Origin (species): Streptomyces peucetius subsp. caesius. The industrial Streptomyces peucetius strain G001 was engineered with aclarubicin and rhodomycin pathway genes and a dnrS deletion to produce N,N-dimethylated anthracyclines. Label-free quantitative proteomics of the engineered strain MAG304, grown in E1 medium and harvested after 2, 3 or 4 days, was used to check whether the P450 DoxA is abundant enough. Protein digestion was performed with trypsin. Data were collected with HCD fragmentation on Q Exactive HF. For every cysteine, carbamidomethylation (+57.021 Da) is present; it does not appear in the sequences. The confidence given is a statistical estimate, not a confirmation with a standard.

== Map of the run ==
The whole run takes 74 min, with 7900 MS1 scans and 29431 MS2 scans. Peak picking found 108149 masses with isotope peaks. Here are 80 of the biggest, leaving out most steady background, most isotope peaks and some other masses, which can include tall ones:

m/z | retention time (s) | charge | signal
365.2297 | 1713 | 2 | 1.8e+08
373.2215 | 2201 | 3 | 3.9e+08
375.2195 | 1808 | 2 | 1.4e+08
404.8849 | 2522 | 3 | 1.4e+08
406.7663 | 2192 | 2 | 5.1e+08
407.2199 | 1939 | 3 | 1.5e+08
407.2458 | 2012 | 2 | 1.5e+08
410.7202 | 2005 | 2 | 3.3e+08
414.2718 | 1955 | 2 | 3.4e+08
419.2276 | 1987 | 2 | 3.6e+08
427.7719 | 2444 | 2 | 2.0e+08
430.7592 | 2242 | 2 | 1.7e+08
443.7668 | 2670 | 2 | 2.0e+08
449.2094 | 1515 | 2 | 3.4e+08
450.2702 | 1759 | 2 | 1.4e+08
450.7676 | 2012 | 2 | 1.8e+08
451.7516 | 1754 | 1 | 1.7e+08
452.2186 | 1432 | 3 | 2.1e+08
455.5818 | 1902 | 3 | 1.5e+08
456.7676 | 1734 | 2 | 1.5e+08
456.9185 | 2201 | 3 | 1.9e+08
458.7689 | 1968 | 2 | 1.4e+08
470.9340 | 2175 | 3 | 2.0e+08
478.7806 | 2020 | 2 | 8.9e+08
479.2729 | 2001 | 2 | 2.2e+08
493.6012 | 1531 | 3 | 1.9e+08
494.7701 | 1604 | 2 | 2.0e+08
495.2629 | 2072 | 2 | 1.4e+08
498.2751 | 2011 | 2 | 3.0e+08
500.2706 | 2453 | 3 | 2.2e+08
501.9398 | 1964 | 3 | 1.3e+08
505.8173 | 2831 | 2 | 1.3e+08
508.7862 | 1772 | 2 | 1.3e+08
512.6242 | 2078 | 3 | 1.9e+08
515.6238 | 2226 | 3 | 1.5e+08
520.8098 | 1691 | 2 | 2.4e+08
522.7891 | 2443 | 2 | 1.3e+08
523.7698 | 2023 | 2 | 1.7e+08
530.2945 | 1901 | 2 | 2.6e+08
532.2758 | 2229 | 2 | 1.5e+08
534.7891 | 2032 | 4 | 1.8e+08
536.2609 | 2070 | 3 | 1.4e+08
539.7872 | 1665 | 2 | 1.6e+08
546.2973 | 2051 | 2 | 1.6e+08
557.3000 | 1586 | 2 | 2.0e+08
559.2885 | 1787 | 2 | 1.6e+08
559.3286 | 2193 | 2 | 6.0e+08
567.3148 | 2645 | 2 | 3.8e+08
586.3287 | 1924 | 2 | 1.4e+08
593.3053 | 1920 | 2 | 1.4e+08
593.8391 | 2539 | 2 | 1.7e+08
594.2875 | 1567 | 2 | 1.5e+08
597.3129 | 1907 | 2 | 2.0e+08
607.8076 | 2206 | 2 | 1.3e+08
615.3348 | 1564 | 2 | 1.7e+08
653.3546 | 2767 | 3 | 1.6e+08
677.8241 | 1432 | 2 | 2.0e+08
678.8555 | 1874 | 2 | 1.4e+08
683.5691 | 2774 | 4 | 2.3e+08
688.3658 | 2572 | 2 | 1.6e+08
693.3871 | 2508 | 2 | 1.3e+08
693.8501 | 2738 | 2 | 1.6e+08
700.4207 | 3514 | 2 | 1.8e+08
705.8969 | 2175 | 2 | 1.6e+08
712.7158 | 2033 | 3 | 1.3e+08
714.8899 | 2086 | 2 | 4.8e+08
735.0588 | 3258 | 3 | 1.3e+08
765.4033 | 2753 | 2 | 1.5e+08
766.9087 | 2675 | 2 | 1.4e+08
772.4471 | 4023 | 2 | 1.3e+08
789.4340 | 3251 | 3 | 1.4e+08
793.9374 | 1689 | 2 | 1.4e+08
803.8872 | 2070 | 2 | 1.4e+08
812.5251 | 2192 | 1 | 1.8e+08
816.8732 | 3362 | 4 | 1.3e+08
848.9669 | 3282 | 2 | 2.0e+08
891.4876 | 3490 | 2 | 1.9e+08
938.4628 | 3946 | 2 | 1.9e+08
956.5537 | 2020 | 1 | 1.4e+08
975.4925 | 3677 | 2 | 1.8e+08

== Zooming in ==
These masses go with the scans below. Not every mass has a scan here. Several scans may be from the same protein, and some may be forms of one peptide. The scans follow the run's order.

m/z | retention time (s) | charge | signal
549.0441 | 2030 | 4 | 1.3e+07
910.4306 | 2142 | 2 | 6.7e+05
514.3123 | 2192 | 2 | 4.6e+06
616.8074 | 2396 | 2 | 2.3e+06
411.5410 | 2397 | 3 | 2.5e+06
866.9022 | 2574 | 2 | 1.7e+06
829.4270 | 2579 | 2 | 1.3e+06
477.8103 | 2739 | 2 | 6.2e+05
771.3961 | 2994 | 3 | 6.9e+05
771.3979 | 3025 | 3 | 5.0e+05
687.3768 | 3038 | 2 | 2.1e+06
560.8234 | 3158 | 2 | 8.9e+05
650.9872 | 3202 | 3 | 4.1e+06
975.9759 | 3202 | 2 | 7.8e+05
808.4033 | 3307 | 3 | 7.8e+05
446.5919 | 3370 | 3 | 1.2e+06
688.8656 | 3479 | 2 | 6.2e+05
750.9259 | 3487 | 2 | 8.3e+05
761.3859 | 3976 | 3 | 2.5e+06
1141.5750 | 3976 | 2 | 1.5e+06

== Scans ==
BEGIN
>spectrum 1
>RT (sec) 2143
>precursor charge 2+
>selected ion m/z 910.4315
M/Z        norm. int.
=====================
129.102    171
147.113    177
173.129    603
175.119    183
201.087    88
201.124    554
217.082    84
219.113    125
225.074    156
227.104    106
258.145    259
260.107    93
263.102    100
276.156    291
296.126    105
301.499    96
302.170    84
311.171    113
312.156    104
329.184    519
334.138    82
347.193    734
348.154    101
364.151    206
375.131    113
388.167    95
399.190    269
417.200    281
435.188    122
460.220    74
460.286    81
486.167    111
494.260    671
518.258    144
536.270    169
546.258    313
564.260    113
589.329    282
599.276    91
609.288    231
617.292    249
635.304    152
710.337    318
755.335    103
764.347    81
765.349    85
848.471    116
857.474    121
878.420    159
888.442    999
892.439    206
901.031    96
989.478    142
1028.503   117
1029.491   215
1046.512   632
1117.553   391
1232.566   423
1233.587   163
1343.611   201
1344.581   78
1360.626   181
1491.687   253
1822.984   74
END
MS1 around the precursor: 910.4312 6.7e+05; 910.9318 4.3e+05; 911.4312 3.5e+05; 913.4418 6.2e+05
Peptide call: SLQMQDAGTPSDEALTR
Probability: 0.99
Protein: Ectoine hydroxylase (thpD, A0ABY6I3P5)
Ions assigned: [(175.119, "y1 +R"), (460.286, "y4 +ALT"), (589.329, "y5 +E"), (888.442, "y8 +PSD"), (989.478, "y9 +T"), (1046.512, "y10 +G"), (1117.553, "y11 +A"), (1232.566, "y12 +D"), (1360.626, "y13 +Q"), (1491.687, "y14 +M"), (201.124, "b2 +SL"), (329.184, "b3 +Q"), (460.220, "b4 +M"), (1028.503, "y10-H2O"), (1029.491, "y10-NH3"), (1343.611, "y13-NH3"), (311.171, "b3-H2O"), (312.156, "b3-NH3"), (173.129, "a2"), (201.087, "EA internal"), (260.107, "QM internal"), (375.131, "MQD internal"), (388.167, "QMQ internal")]

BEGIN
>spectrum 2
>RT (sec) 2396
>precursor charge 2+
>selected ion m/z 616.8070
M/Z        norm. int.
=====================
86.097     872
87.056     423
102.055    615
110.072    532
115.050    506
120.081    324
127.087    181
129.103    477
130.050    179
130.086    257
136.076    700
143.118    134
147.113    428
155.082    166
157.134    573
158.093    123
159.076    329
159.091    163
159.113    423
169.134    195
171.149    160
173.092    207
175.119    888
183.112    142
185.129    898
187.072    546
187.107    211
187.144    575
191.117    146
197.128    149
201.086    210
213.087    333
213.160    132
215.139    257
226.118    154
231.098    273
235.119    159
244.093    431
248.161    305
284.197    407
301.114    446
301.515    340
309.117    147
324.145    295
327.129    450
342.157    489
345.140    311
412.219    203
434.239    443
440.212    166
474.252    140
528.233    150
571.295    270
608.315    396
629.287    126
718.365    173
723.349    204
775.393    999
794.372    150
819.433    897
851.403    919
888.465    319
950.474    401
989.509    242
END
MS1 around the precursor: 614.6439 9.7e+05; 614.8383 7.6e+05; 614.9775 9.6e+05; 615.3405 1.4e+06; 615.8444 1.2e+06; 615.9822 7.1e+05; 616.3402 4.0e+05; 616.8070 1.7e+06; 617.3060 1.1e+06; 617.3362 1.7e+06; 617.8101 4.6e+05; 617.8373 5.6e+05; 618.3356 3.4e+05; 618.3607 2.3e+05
Peptide call: GGETIGFHWTK
Probability: 0.99
Ions assigned: [(147.113, "y1 +K"), (248.161, "y2 +T"), (434.239, "y3 +W"), (571.295, "y4 +H"), (718.365, "y5 +F"), (775.393, "y6 +G"), (888.465, "y7 +I"), (989.509, "y8 +T"), (115.050, "b2 +GG"), (244.093, "b3 +E"), (345.140, "b4 +T"), (129.103, "y1-H2O"), (130.086, "y1-NH3"), (327.129, "b4-H2O"), (440.212, "b5-H2O"), (87.056, "a2"), (342.157, "GFH internal"), (528.233, "GFHW internal"), (86.097, "imm L/I"), (102.055, "imm E"), (110.072, "imm H"), (120.081, "imm F"), (159.091, "imm W")]
Looks chimeric with: ALVVGADGSFAAR (2+), giving y1 175.119, b2 185.129, b3 284.197, y6 608.315, y9 851.403, y10 950.474

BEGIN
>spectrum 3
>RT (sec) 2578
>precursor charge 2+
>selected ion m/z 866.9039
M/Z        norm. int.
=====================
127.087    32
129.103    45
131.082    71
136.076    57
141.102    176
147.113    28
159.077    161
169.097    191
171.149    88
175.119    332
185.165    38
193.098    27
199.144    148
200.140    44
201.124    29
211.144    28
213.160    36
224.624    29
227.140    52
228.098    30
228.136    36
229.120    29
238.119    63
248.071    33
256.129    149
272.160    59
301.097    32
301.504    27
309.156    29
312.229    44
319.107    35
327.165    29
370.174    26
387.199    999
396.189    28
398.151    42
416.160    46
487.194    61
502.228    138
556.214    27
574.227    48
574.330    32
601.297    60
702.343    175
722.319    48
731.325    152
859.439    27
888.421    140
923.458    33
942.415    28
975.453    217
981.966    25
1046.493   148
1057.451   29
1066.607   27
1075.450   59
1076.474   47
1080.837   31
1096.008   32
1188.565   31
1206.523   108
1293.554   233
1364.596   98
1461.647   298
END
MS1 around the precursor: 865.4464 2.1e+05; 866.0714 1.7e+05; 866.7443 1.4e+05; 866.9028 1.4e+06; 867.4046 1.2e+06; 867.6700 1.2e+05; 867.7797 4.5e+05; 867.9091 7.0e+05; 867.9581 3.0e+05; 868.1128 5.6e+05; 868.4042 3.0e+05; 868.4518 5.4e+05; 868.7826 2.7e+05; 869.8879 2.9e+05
Peptide call: SALPASCASWTVDPDR
Probability: 0.99
Ions assigned: [(175.119, "y1 +R"), (387.199, "y3 +PD"), (502.228, "y4 +D"), (601.297, "y5 +V"), (702.343, "y6 +T"), (888.421, "y7 +W"), (975.453, "y8 +S"), (1046.493, "y9 +A"), (1206.523, "y10 +C"), (1293.554, "y11 +S"), (1364.596, "y12 +A"), (1461.647, "y13 +P"), (731.325, "y13++"), (159.077, "b2 +SA"), (272.160, "b3 +L"), (370.174, "y3-NH3"), (722.319, "y13-H2O++"), (131.082, "a2"), (141.102, "PA-CO internal"), (169.097, "PA internal"), (201.124, "TV internal"), (211.144, "LP internal"), (238.119, "PAS-H2O internal"), (248.071, "SC internal"), (256.129, "PAS internal"), (301.097, "ASC-H2O internal"), (319.107, "ASC internal"), (416.160, "PASC internal"), (487.194, "PASCA internal"), (574.227, "PASCAS internal")]

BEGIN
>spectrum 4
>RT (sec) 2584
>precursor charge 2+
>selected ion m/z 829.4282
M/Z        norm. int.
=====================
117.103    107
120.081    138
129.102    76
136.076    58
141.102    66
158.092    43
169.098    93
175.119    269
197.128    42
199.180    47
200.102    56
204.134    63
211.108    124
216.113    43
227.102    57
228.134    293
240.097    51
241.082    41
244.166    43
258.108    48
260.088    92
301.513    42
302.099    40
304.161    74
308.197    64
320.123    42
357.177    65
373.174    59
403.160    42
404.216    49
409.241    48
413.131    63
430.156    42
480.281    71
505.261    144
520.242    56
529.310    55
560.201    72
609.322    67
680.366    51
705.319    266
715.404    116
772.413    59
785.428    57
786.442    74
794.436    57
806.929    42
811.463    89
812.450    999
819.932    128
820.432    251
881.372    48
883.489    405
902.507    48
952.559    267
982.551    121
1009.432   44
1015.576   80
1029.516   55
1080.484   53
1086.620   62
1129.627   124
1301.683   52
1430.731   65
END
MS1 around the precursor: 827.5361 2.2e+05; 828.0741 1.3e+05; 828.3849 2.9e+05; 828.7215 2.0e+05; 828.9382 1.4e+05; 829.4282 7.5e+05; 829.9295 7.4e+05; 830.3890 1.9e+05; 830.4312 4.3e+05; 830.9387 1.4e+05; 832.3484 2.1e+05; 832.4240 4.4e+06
Peptide call: VQEGDFVAPPITAEGK
Probability: 0.99
Ions assigned: [(204.134, "y2 +GK"), (404.216, "y4 +AE"), (505.261, "y5 +T"), (715.404, "y7 +PI"), (812.450, "y8 +P"), (883.489, "y9 +A"), (982.551, "y10 +V"), (1129.627, "y11 +F"), (1301.683, "y13 +GD"), (1430.731, "y14 +E"), (228.134, "b2 +VQ"), (357.177, "b3 +E"), (129.102, "y1-H2O"), (794.436, "y8-H2O"), (211.108, "b2-NH3"), (820.432, "precursor-H2O++"), (141.102, "AP-CO internal"), (169.098, "AP internal"), (240.097, "QE-H2O internal"), (258.108, "QE internal"), (302.099, "EGD internal"), (308.197, "PPI internal"), (320.123, "GDF internal"), (430.156, "QEGD internal"), (480.281, "PPITA internal"), (609.322, "PPITAE internal"), (120.081, "imm F")]

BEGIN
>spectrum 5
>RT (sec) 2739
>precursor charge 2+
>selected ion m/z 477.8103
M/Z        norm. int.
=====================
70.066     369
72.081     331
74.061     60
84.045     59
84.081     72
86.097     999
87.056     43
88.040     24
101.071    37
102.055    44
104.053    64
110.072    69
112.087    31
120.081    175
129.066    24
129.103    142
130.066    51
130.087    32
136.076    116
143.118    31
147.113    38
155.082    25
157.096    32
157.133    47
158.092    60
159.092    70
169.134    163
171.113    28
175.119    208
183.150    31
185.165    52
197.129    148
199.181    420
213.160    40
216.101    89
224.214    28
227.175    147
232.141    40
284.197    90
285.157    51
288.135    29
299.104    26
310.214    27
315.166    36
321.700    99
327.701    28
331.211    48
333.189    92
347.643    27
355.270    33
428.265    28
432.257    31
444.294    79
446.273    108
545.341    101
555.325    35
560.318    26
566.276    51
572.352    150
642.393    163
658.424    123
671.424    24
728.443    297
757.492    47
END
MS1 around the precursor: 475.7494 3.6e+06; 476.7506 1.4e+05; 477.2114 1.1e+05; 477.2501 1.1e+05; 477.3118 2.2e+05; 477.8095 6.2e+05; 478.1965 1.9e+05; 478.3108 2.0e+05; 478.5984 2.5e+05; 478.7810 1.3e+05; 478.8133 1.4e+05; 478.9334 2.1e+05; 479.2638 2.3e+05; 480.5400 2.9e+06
Peptide call: LLGVQIVGR
Probability: 0.99
Protein: FAD-dependent oxidoreductase (OGH68_29170, A0ABY6IH14)
Ions assigned: [(175.119, "y1 +R"), (232.141, "y2 +G"), (331.211, "y3 +V"), (444.294, "y4 +I"), (572.352, "y5 +Q"), (671.424, "y6 +V"), (728.443, "y7 +G"), (227.175, "b2 +LL"), (284.197, "b3 +G"), (158.092, "y1-NH3"), (555.325, "y5-NH3"), (327.701, "y6-NH3++"), (199.181, "a2"), (129.103, "GV-CO internal"), (143.118, "LG-CO internal"), (157.096, "GV internal"), (171.113, "LG internal"), (185.165, "IV-CO internal"), (213.160, "IV internal"), (285.157, "GVQ internal"), (72.081, "imm V"), (84.045, "imm Q-NH3"), (86.097, "imm L/I"), (101.071, "imm Q"), (112.087, "imm R-NH3")]

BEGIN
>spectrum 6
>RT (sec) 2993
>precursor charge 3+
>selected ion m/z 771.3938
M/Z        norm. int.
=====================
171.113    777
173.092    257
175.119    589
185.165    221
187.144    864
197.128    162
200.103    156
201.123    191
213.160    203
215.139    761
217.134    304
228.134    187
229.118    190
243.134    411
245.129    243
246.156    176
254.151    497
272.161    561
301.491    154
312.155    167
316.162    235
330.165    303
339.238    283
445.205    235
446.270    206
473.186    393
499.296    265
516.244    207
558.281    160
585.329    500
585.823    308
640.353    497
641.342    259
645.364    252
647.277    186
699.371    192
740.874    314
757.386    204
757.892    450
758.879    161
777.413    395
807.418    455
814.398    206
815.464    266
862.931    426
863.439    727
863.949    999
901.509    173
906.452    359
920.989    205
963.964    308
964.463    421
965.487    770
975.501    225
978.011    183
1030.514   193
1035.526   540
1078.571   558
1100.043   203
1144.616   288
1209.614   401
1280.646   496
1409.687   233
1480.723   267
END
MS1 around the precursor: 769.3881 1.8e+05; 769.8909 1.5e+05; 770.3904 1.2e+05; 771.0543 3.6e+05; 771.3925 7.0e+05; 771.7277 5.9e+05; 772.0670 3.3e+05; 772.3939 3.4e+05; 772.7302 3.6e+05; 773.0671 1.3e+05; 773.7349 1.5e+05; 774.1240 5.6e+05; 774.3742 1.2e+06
Peptide call: IEDDILVTEDGN[+0.9840]RNLSAALPR
Probability: 0.75
Runners-up: IEDDILVTEDGNRN[+0.9840]LSAALPR - 0.10
Ions assigned, taking the likeliest candidate: [(175.119, "y1 +R"), (499.296, "y9++"), (585.329, "y11++ +GN[+0.9840]"), (757.892, "y14++ +TED"), (807.418, "y15++ +V"), (863.949, "y16++ +L"), (978.011, "y18++ +DI"), (1035.526, "y19++ +D"), (1100.043, "y20++ +E"), (243.134, "b2 +IE"), (473.186, "b4 +DD"), (964.463, "b18++"), (215.139, "a2"), (330.165, "a3"), (254.151, "LSA-H2O internal"), (272.161, "LSA internal")]

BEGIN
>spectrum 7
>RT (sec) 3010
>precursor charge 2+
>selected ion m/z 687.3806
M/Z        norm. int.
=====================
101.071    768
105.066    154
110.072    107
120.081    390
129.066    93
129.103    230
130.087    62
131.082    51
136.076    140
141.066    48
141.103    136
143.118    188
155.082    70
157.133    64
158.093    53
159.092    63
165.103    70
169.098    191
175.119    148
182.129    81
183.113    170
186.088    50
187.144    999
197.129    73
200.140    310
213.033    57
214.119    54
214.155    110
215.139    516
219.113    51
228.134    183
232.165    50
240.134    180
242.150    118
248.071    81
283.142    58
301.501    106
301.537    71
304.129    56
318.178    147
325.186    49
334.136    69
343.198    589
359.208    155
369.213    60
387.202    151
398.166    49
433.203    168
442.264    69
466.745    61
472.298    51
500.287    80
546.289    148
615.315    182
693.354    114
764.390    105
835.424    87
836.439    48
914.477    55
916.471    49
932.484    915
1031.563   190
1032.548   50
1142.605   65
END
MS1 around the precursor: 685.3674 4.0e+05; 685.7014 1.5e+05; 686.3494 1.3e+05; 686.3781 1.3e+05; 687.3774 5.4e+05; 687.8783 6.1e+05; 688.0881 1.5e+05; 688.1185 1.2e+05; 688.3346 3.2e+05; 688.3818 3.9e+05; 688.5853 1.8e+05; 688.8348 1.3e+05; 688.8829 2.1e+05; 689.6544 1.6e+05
Peptide call: TLQVPAAFIDGNK
Probability: 0.90
Ions assigned: [(318.178, "y3 +GNK"), (433.203, "y4 +D"), (546.289, "y5 +I"), (693.354, "y6 +F"), (764.390, "y7 +A"), (835.424, "y8 +A"), (932.484, "y9 +P"), (466.745, "y9++"), (1031.563, "y10 +V"), (215.139, "b2 +TL"), (343.198, "b3 +Q"), (442.264, "b4 +V"), (129.103, "y1-H2O"), (130.087, "y1-NH3"), (914.477, "y9-H2O"), (197.129, "b2-H2O"), (325.186, "b3-H2O"), (187.144, "a2"), (141.103, "PA-CO internal"), (169.098, "PA internal"), (200.140, "QV-CO internal"), (214.155, "LQ-CO internal"), (219.113, "AF internal"), (228.134, "QV internal"), (240.134, "PAA internal"), (242.150, "LQ internal"), (387.202, "PAAF internal"), (500.287, "PAAFI internal"), (615.315, "PAAFID internal"), (101.071, "imm Q"), (120.081, "imm F")]

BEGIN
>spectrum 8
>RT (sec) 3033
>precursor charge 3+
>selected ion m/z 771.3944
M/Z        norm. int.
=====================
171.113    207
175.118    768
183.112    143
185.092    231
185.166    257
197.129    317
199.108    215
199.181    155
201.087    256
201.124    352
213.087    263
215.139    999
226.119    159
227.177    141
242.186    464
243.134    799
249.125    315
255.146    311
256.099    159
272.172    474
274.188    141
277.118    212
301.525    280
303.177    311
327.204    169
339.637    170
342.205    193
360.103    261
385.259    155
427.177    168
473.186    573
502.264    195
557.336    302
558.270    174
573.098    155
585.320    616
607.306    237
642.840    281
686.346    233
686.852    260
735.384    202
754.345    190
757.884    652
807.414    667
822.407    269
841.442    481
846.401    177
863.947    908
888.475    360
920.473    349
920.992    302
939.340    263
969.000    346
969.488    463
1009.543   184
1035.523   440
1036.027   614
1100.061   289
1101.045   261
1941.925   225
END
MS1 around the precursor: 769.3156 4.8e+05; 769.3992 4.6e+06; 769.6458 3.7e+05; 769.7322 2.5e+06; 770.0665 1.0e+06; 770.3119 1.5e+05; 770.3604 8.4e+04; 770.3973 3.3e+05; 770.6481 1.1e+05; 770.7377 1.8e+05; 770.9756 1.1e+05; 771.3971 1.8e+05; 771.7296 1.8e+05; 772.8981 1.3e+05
Peptide call: IEDDILVTEDGN[+0.9840]RNLSAALPR
Probability: 0.45
Runners-up: IEDDILVTEDGNRN[+0.9840]LSAALPR - 0.45
Ions assigned, taking the likeliest candidate: [(175.118, "y1 +R"), (272.172, "y2 +P"), (385.259, "y3 +L"), (585.320, "y11++"), (642.840, "y12++ +D"), (757.884, "y14++ +TE"), (807.414, "y15++ +V"), (863.947, "y16++ +L"), (1035.523, "y19++ +DDI"), (1100.061, "y20++ +E"), (243.134, "b2 +IE"), (473.186, "b4 +DD"), (255.146, "y2-NH3"), (969.000, "y18-H2O++"), (969.488, "y18-NH3++"), (215.139, "a2"), (183.112, "VT-H2O internal"), (199.181, "IL-CO internal"), (201.124, "VT internal"), (227.177, "IL internal"), (342.205, "DIL internal"), (360.103, "EDD internal"), (1036.027, "y19++ 13C")]

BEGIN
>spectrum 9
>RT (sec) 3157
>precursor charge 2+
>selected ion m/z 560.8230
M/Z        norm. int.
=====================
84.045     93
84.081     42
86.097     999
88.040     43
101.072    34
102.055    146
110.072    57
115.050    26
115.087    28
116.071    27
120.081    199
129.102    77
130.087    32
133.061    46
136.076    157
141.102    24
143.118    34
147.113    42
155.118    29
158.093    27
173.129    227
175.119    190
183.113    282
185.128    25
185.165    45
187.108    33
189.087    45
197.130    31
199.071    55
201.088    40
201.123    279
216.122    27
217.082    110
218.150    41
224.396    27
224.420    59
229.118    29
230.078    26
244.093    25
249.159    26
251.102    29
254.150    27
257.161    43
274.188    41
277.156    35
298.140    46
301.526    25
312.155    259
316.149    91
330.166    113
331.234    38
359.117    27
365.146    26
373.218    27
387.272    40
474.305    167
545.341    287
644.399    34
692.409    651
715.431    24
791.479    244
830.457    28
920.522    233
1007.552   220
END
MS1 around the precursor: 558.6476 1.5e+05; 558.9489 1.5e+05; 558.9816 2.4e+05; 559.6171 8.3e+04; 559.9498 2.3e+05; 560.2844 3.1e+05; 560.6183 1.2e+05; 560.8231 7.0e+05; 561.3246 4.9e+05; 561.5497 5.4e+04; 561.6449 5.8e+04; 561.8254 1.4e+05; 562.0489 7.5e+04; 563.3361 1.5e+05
Peptide call: ISEVFASLVR
Probability: 0.99
Protein: Ectoine hydroxylase (thpD, A0ABY6I3P5)
Ions assigned: [(175.119, "y1 +R"), (274.188, "y2 +V"), (387.272, "y3 +L"), (474.305, "y4 +S"), (545.341, "y5 +A"), (692.409, "y6 +F"), (791.479, "y7 +V"), (920.522, "y8 +E"), (1007.552, "y9 +S"), (201.123, "b2 +IS"), (330.166, "b3 +E"), (158.093, "y1-NH3"), (257.161, "y2-NH3"), (183.113, "b2-H2O"), (312.155, "b3-H2O"), (173.129, "a2"), (189.087, "SE-CO internal"), (199.071, "SE-H2O internal"), (217.082, "SE internal"), (229.118, "EV internal"), (298.140, "SEV-H2O internal"), (316.149, "SEV internal"), (84.045, "imm E-H2O"), (86.097, "imm L/I"), (102.055, "imm E"), (120.081, "imm F")]
Looks chimeric with: GGDYLVDQDAAEILAK (3+), giving b2 115.050, y1 147.113, y2 218.150, b3 230.078, y3 331.234, y6 644.399, y7 715.431, y8 830.457

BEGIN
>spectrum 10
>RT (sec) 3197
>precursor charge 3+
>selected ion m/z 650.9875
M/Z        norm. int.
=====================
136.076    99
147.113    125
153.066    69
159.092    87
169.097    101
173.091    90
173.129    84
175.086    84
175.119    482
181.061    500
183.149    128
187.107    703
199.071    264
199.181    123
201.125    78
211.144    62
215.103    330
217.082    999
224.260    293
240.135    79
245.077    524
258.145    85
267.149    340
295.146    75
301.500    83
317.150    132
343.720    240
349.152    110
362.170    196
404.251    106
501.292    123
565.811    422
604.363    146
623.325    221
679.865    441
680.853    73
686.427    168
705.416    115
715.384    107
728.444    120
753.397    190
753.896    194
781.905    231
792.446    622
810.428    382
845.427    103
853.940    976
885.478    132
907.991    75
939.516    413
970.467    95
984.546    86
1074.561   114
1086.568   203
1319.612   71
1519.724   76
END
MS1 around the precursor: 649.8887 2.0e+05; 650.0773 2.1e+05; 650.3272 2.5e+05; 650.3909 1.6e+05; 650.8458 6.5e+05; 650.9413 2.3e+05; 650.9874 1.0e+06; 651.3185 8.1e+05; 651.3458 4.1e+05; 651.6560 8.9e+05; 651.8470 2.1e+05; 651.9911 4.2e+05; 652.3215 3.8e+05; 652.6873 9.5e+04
Peptide call: DESGGFIDEVTDREILR
Probability: 0.99
Ions assigned: [(175.119, "y1 +R"), (686.427, "y5"), (343.720, "y5++"), (501.292, "y8++ +VTD"), (565.811, "y9++ +E"), (623.325, "y10++ +D"), (679.865, "y11++ +I"), (753.397, "y12++ +F"), (781.905, "y13++ +G"), (810.428, "y14++ +G"), (853.940, "y15++ +S"), (245.077, "b2 +DE"), (885.478, "y7-NH3"), (984.546, "y8-NH3"), (845.427, "y15-NH3++"), (217.082, "a2"), (173.129, "VT-CO internal"), (201.125, "VT internal"), (349.152, "SGGF internal"), (753.896, "y12++ 13C")]

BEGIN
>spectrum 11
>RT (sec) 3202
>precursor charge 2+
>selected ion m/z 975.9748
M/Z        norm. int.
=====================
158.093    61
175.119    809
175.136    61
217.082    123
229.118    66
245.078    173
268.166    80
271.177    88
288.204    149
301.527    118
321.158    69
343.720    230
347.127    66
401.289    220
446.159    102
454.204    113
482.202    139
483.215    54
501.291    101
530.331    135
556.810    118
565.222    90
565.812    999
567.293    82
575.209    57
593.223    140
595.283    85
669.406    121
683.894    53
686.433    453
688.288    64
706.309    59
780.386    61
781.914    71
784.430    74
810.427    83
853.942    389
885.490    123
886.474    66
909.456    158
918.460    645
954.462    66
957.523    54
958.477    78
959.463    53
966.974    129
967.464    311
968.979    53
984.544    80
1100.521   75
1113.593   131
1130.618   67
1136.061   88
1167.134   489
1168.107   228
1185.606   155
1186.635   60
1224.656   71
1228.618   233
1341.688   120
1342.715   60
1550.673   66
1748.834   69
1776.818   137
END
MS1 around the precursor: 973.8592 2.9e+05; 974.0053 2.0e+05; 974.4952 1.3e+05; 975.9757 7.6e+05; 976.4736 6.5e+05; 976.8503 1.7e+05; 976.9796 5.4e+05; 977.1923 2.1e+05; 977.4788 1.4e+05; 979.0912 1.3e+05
The same neutral mass as scan 10, in a different charge state and at about the same time. The peaks in common include that scan's b2, y1, y5, y8++, y9++, y13++, y14++ and y15++.
Peptide call: DESGGFIDEVTDREILR
Probability: 0.99
Ions assigned: [(175.119, "y1 +R"), (288.204, "y2 +L"), (401.289, "y3 +I"), (530.331, "y4 +E"), (686.433, "y5 +R"), (501.291, "y8++ +VTD"), (1130.618, "y9 +E"), (565.812, "y9++"), (781.914, "y13++"), (810.427, "y14++ +G"), (853.942, "y15++ +S"), (918.460, "y16++ +E"), (245.078, "b2 +DE"), (446.159, "b5 +SGG"), (593.223, "b6 +F"), (706.309, "b7 +I"), (1550.673, "b14"), (1776.818, "b16 +IL"), (158.093, "y1-NH3"), (271.177, "y2-NH3"), (669.406, "y5-NH3"), (784.430, "y6-NH3"), (885.490, "y7-NH3"), (984.544, "y8-NH3"), (1113.593, "y9-NH3"), (556.810, "y9-H2O++"), (1228.618, "y10-NH3"), (909.456, "y16-H2O++"), (575.209, "b6-H2O"), (688.288, "b7-H2O"), (217.082, "a2"), (1748.834, "a16"), (966.974, "precursor-H2O++"), (967.464, "precursor-NH3++"), (229.118, "ID internal")]

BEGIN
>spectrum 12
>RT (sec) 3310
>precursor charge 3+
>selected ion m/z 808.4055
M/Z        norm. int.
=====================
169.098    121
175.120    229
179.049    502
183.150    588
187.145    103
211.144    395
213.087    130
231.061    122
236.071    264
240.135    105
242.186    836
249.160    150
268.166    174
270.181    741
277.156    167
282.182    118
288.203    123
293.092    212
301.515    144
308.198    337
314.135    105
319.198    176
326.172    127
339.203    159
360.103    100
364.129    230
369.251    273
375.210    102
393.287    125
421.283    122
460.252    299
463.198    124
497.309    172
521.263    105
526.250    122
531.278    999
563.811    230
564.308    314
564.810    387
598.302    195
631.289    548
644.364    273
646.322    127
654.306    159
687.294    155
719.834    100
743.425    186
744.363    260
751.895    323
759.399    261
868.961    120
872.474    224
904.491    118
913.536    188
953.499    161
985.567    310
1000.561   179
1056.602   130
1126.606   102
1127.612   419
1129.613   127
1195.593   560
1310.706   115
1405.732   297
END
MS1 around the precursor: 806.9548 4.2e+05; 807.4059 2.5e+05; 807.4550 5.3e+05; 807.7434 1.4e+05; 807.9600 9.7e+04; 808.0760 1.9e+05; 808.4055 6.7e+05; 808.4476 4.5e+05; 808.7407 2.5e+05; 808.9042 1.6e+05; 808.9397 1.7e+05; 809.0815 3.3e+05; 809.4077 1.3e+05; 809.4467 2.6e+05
Peptide call: DDEQQAPLAFDHALILADGVER
Probability: 0.90
Ions assigned: [(175.120, "y1 +R"), (460.252, "y4 +GVE"), (646.322, "y6 +AD"), (759.399, "y7 +L"), (872.474, "y8 +I"), (985.567, "y9 +L"), (1056.602, "y10 +A"), (868.961, "y16++"), (904.491, "y17++ +A"), (231.061, "b2 +DD"), (360.103, "b3 +E")]

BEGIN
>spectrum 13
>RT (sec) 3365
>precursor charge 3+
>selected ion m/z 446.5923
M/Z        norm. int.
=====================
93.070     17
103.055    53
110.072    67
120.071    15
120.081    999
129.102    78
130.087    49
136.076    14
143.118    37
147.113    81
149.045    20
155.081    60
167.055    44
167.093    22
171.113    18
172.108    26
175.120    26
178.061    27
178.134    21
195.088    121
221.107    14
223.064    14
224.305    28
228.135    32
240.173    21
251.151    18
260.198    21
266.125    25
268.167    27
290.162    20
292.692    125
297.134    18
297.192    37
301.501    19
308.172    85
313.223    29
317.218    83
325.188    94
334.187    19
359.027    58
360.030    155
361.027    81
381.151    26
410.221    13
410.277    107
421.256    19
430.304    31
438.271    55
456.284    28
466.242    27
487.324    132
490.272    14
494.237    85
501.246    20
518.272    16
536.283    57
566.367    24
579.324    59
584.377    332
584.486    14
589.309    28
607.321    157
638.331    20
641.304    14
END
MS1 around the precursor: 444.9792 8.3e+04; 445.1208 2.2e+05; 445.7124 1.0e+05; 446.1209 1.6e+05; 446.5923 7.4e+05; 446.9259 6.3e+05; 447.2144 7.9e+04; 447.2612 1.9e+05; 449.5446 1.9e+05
Peptide call: GHLLDAFPGLGLK
Probability: 0.99
Protein: DUF4865 family protein (OGH68_04130, A0ABY6I4Q5)
Ions assigned: [(147.113, "y1 +K"), (260.198, "y2 +L"), (317.218, "y3 +G"), (430.304, "y4 +L"), (487.324, "y5 +G"), (584.377, "y6 +P"), (292.692, "y6++"), (195.088, "b2 +GH"), (308.172, "b3 +L"), (421.256, "b4 +L"), (536.283, "b5 +D"), (607.321, "b6 +A"), (129.102, "y1-H2O"), (130.087, "y1-NH3"), (290.162, "b3-H2O"), (518.272, "b5-H2O"), (589.309, "b6-H2O"), (167.093, "a2"), (579.324, "a6"), (143.118, "GL-CO internal"), (155.081, "PG internal"), (171.113, "GL internal"), (228.135, "GLG internal"), (251.151, "HL internal"), (268.167, "PGL internal"), (325.188, "PGLG internal"), (438.271, "PGLGL internal"), (110.072, "imm H"), (120.081, "imm F")]

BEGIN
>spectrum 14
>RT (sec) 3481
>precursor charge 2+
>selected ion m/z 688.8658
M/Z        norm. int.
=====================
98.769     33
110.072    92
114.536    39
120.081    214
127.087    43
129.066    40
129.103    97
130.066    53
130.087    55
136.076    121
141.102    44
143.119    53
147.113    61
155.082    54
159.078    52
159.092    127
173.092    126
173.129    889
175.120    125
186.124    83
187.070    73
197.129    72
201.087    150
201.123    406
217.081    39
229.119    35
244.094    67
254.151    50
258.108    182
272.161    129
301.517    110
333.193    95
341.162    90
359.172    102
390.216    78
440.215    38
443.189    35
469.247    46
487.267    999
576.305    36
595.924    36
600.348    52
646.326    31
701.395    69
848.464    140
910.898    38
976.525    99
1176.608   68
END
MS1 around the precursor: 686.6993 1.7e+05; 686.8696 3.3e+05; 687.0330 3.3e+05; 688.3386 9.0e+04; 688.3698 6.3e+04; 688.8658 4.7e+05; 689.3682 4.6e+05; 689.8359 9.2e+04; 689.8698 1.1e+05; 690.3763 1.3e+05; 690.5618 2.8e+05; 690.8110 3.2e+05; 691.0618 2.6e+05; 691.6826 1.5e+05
Peptide call: SIAEGAFTIPGWK
Probability: 0.99
Ions assigned: [(147.113, "y1 +K"), (333.193, "y2 +W"), (390.216, "y3 +G"), (487.267, "y4 +P"), (600.348, "y5 +I"), (701.395, "y6 +T"), (848.464, "y7 +F"), (976.525, "y9 +GA"), (1176.608, "y11 +AE"), (201.123, "b2 +SI"), (272.161, "b3 +A"), (129.103, "y1-H2O"), (130.087, "y1-NH3"), (254.151, "b3-H2O"), (440.215, "b5-H2O"), (173.129, "a2"), (127.087, "PG-CO internal"), (129.066, "GA internal"), (155.082, "PG internal"), (159.078, "EG-CO internal"), (173.092, "AE-CO internal"), (187.070, "EG internal"), (201.087, "AE internal"), (258.108, "AEG internal"), (341.162, "PGW internal"), (120.081, "imm F"), (159.092, "imm W")]

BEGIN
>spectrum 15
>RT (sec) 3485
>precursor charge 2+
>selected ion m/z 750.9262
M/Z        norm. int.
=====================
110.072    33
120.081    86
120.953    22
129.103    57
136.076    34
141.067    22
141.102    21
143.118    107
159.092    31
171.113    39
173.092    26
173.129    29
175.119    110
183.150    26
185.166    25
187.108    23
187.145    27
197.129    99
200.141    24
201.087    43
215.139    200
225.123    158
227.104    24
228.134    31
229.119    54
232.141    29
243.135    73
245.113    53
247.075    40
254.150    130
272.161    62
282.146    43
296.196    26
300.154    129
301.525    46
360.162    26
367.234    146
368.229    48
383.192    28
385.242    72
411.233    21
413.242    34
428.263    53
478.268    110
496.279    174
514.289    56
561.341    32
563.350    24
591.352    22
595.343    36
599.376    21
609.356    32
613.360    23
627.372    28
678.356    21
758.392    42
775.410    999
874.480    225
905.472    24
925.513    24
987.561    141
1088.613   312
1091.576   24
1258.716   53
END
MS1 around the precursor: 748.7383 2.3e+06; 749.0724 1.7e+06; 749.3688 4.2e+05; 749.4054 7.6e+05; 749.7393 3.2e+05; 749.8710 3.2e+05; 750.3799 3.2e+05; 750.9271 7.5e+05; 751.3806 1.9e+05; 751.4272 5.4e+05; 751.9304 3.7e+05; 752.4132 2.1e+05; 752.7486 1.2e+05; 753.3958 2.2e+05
Peptide call: ELGITLVPYSPVGR
Probability: 0.99
Ions assigned: [(175.119, "y1 +R"), (232.141, "y2 +G"), (428.263, "y4 +PV"), (678.356, "y6 +YS"), (775.410, "y7 +P"), (874.480, "y8 +V"), (987.561, "y9 +L"), (1088.613, "y10 +T"), (1258.716, "y12 +GI"), (243.135, "b2 +EL"), (300.154, "b3 +G"), (413.242, "b4 +I"), (514.289, "b5 +T"), (627.372, "b6 +L"), (411.233, "y4-NH3"), (758.392, "y7-NH3"), (225.123, "b2-H2O"), (282.146, "b3-H2O"), (496.279, "b5-H2O"), (609.356, "b6-H2O"), (215.139, "a2"), (272.161, "a3"), (385.242, "a4"), (599.376, "a6"), (143.118, "LG-CO internal"), (171.113, "LG internal"), (197.129, "VP internal"), (254.150, "PVG internal"), (136.076, "imm Y")]

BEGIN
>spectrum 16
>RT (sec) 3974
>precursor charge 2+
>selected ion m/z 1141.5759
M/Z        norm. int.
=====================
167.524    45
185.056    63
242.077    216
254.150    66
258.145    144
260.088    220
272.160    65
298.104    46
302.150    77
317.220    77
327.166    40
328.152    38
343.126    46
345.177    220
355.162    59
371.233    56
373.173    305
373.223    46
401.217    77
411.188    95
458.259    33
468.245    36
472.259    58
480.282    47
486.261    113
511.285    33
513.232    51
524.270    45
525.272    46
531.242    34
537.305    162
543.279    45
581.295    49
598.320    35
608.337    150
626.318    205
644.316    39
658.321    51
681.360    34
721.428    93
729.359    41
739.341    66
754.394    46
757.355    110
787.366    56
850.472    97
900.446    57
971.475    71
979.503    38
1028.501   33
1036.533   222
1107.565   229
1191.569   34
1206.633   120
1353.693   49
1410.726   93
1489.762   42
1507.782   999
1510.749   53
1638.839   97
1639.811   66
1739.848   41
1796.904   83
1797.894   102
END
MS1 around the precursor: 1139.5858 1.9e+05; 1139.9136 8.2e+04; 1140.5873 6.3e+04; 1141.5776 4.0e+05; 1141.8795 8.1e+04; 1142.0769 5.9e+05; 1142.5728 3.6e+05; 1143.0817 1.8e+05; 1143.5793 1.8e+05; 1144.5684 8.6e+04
Peptide call: DSGLLGTMPGFVAGEELAGYGLK
Probability: 0.99
Ions assigned: [(317.220, "y3 +GLK"), (480.282, "y4 +Y"), (537.305, "y5 +G"), (608.337, "y6 +A"), (721.428, "y7 +L"), (850.472, "y8 +E"), (979.503, "y9 +E"), (1036.533, "y10 +G"), (1107.565, "y11 +A"), (1206.633, "y12 +V"), (1353.693, "y13 +F"), (1410.726, "y14 +G"), (1507.782, "y15 +P"), (754.394, "y15++"), (1638.839, "y16 +M"), (1739.848, "y17 +T"), (1796.904, "y18 +G"), (260.088, "b3 +DSG"), (373.173, "b4 +L"), (486.261, "b5 +L"), (543.279, "b6 +G"), (644.316, "b7 +T"), (1489.762, "y15-H2O"), (185.056, "b2-H2O"), (242.077, "b3-H2O"), (355.162, "b4-H2O"), (468.245, "b5-H2O"), (525.272, "b6-H2O"), (626.318, "b7-H2O"), (757.355, "b8-H2O"), (345.177, "a4"), (458.259, "a5"), (254.150, "LGT-H2O internal"), (258.145, "SGL internal"), (272.160, "LGT internal"), (302.150, "PGF internal"), (401.217, "PGFV internal"), (472.259, "PGFVA internal"), (1797.894, "y18 13C")]

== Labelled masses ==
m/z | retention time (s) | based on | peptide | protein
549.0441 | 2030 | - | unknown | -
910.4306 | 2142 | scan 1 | SLQMQDAGTPSDEALTR | thpD
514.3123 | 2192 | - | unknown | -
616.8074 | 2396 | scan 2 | GGETIGFHWTK | -
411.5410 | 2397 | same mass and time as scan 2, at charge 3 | GGETIGFHWTK | -
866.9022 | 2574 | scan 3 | SALPASCASWTVDPDR | -
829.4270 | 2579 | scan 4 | VQEGDFVAPPITAEGK | -
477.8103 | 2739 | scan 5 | LLGVQIVGR | FAD-dependent oxidoreductase (A0ABY6IH14)
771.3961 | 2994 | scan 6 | IEDDILVTEDGN[+0.9840]RNLSAALPR (site uncertain) | -
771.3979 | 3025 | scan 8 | IEDDILVTEDGN[+0.9840]RNLSAALPR (site uncertain) | -
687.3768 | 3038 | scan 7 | TLQVPAAFIDGNK | -
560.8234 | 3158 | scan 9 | ISEVFASLVR | thpD
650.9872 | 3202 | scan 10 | DESGGFIDEVTDREILR | -
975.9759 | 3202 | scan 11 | DESGGFIDEVTDREILR | -
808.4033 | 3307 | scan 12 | DDEQQAPLAFDHALILADGVER | -
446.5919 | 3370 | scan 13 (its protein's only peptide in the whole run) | GHLLDAFPGLGLK | DUF4865 family protein (A0ABY6I4Q5) (rests on one peptide)
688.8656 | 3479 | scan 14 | SIAEGAFTIPGWK | -
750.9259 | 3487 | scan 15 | ELGITLVPYSPVGR | -
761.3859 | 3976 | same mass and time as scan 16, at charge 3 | DSGLLGTMPGFVAGEELAGYGLK | -
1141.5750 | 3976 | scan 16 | DSGLLGTMPGFVAGEELAGYGLK | -

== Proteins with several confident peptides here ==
- Scans 1 and 9: 2 peptides of Ectoine hydroxylase (thpD, A0ABY6I3P5). These scans cover residues 103-112 and 208-224 of its 298 residues.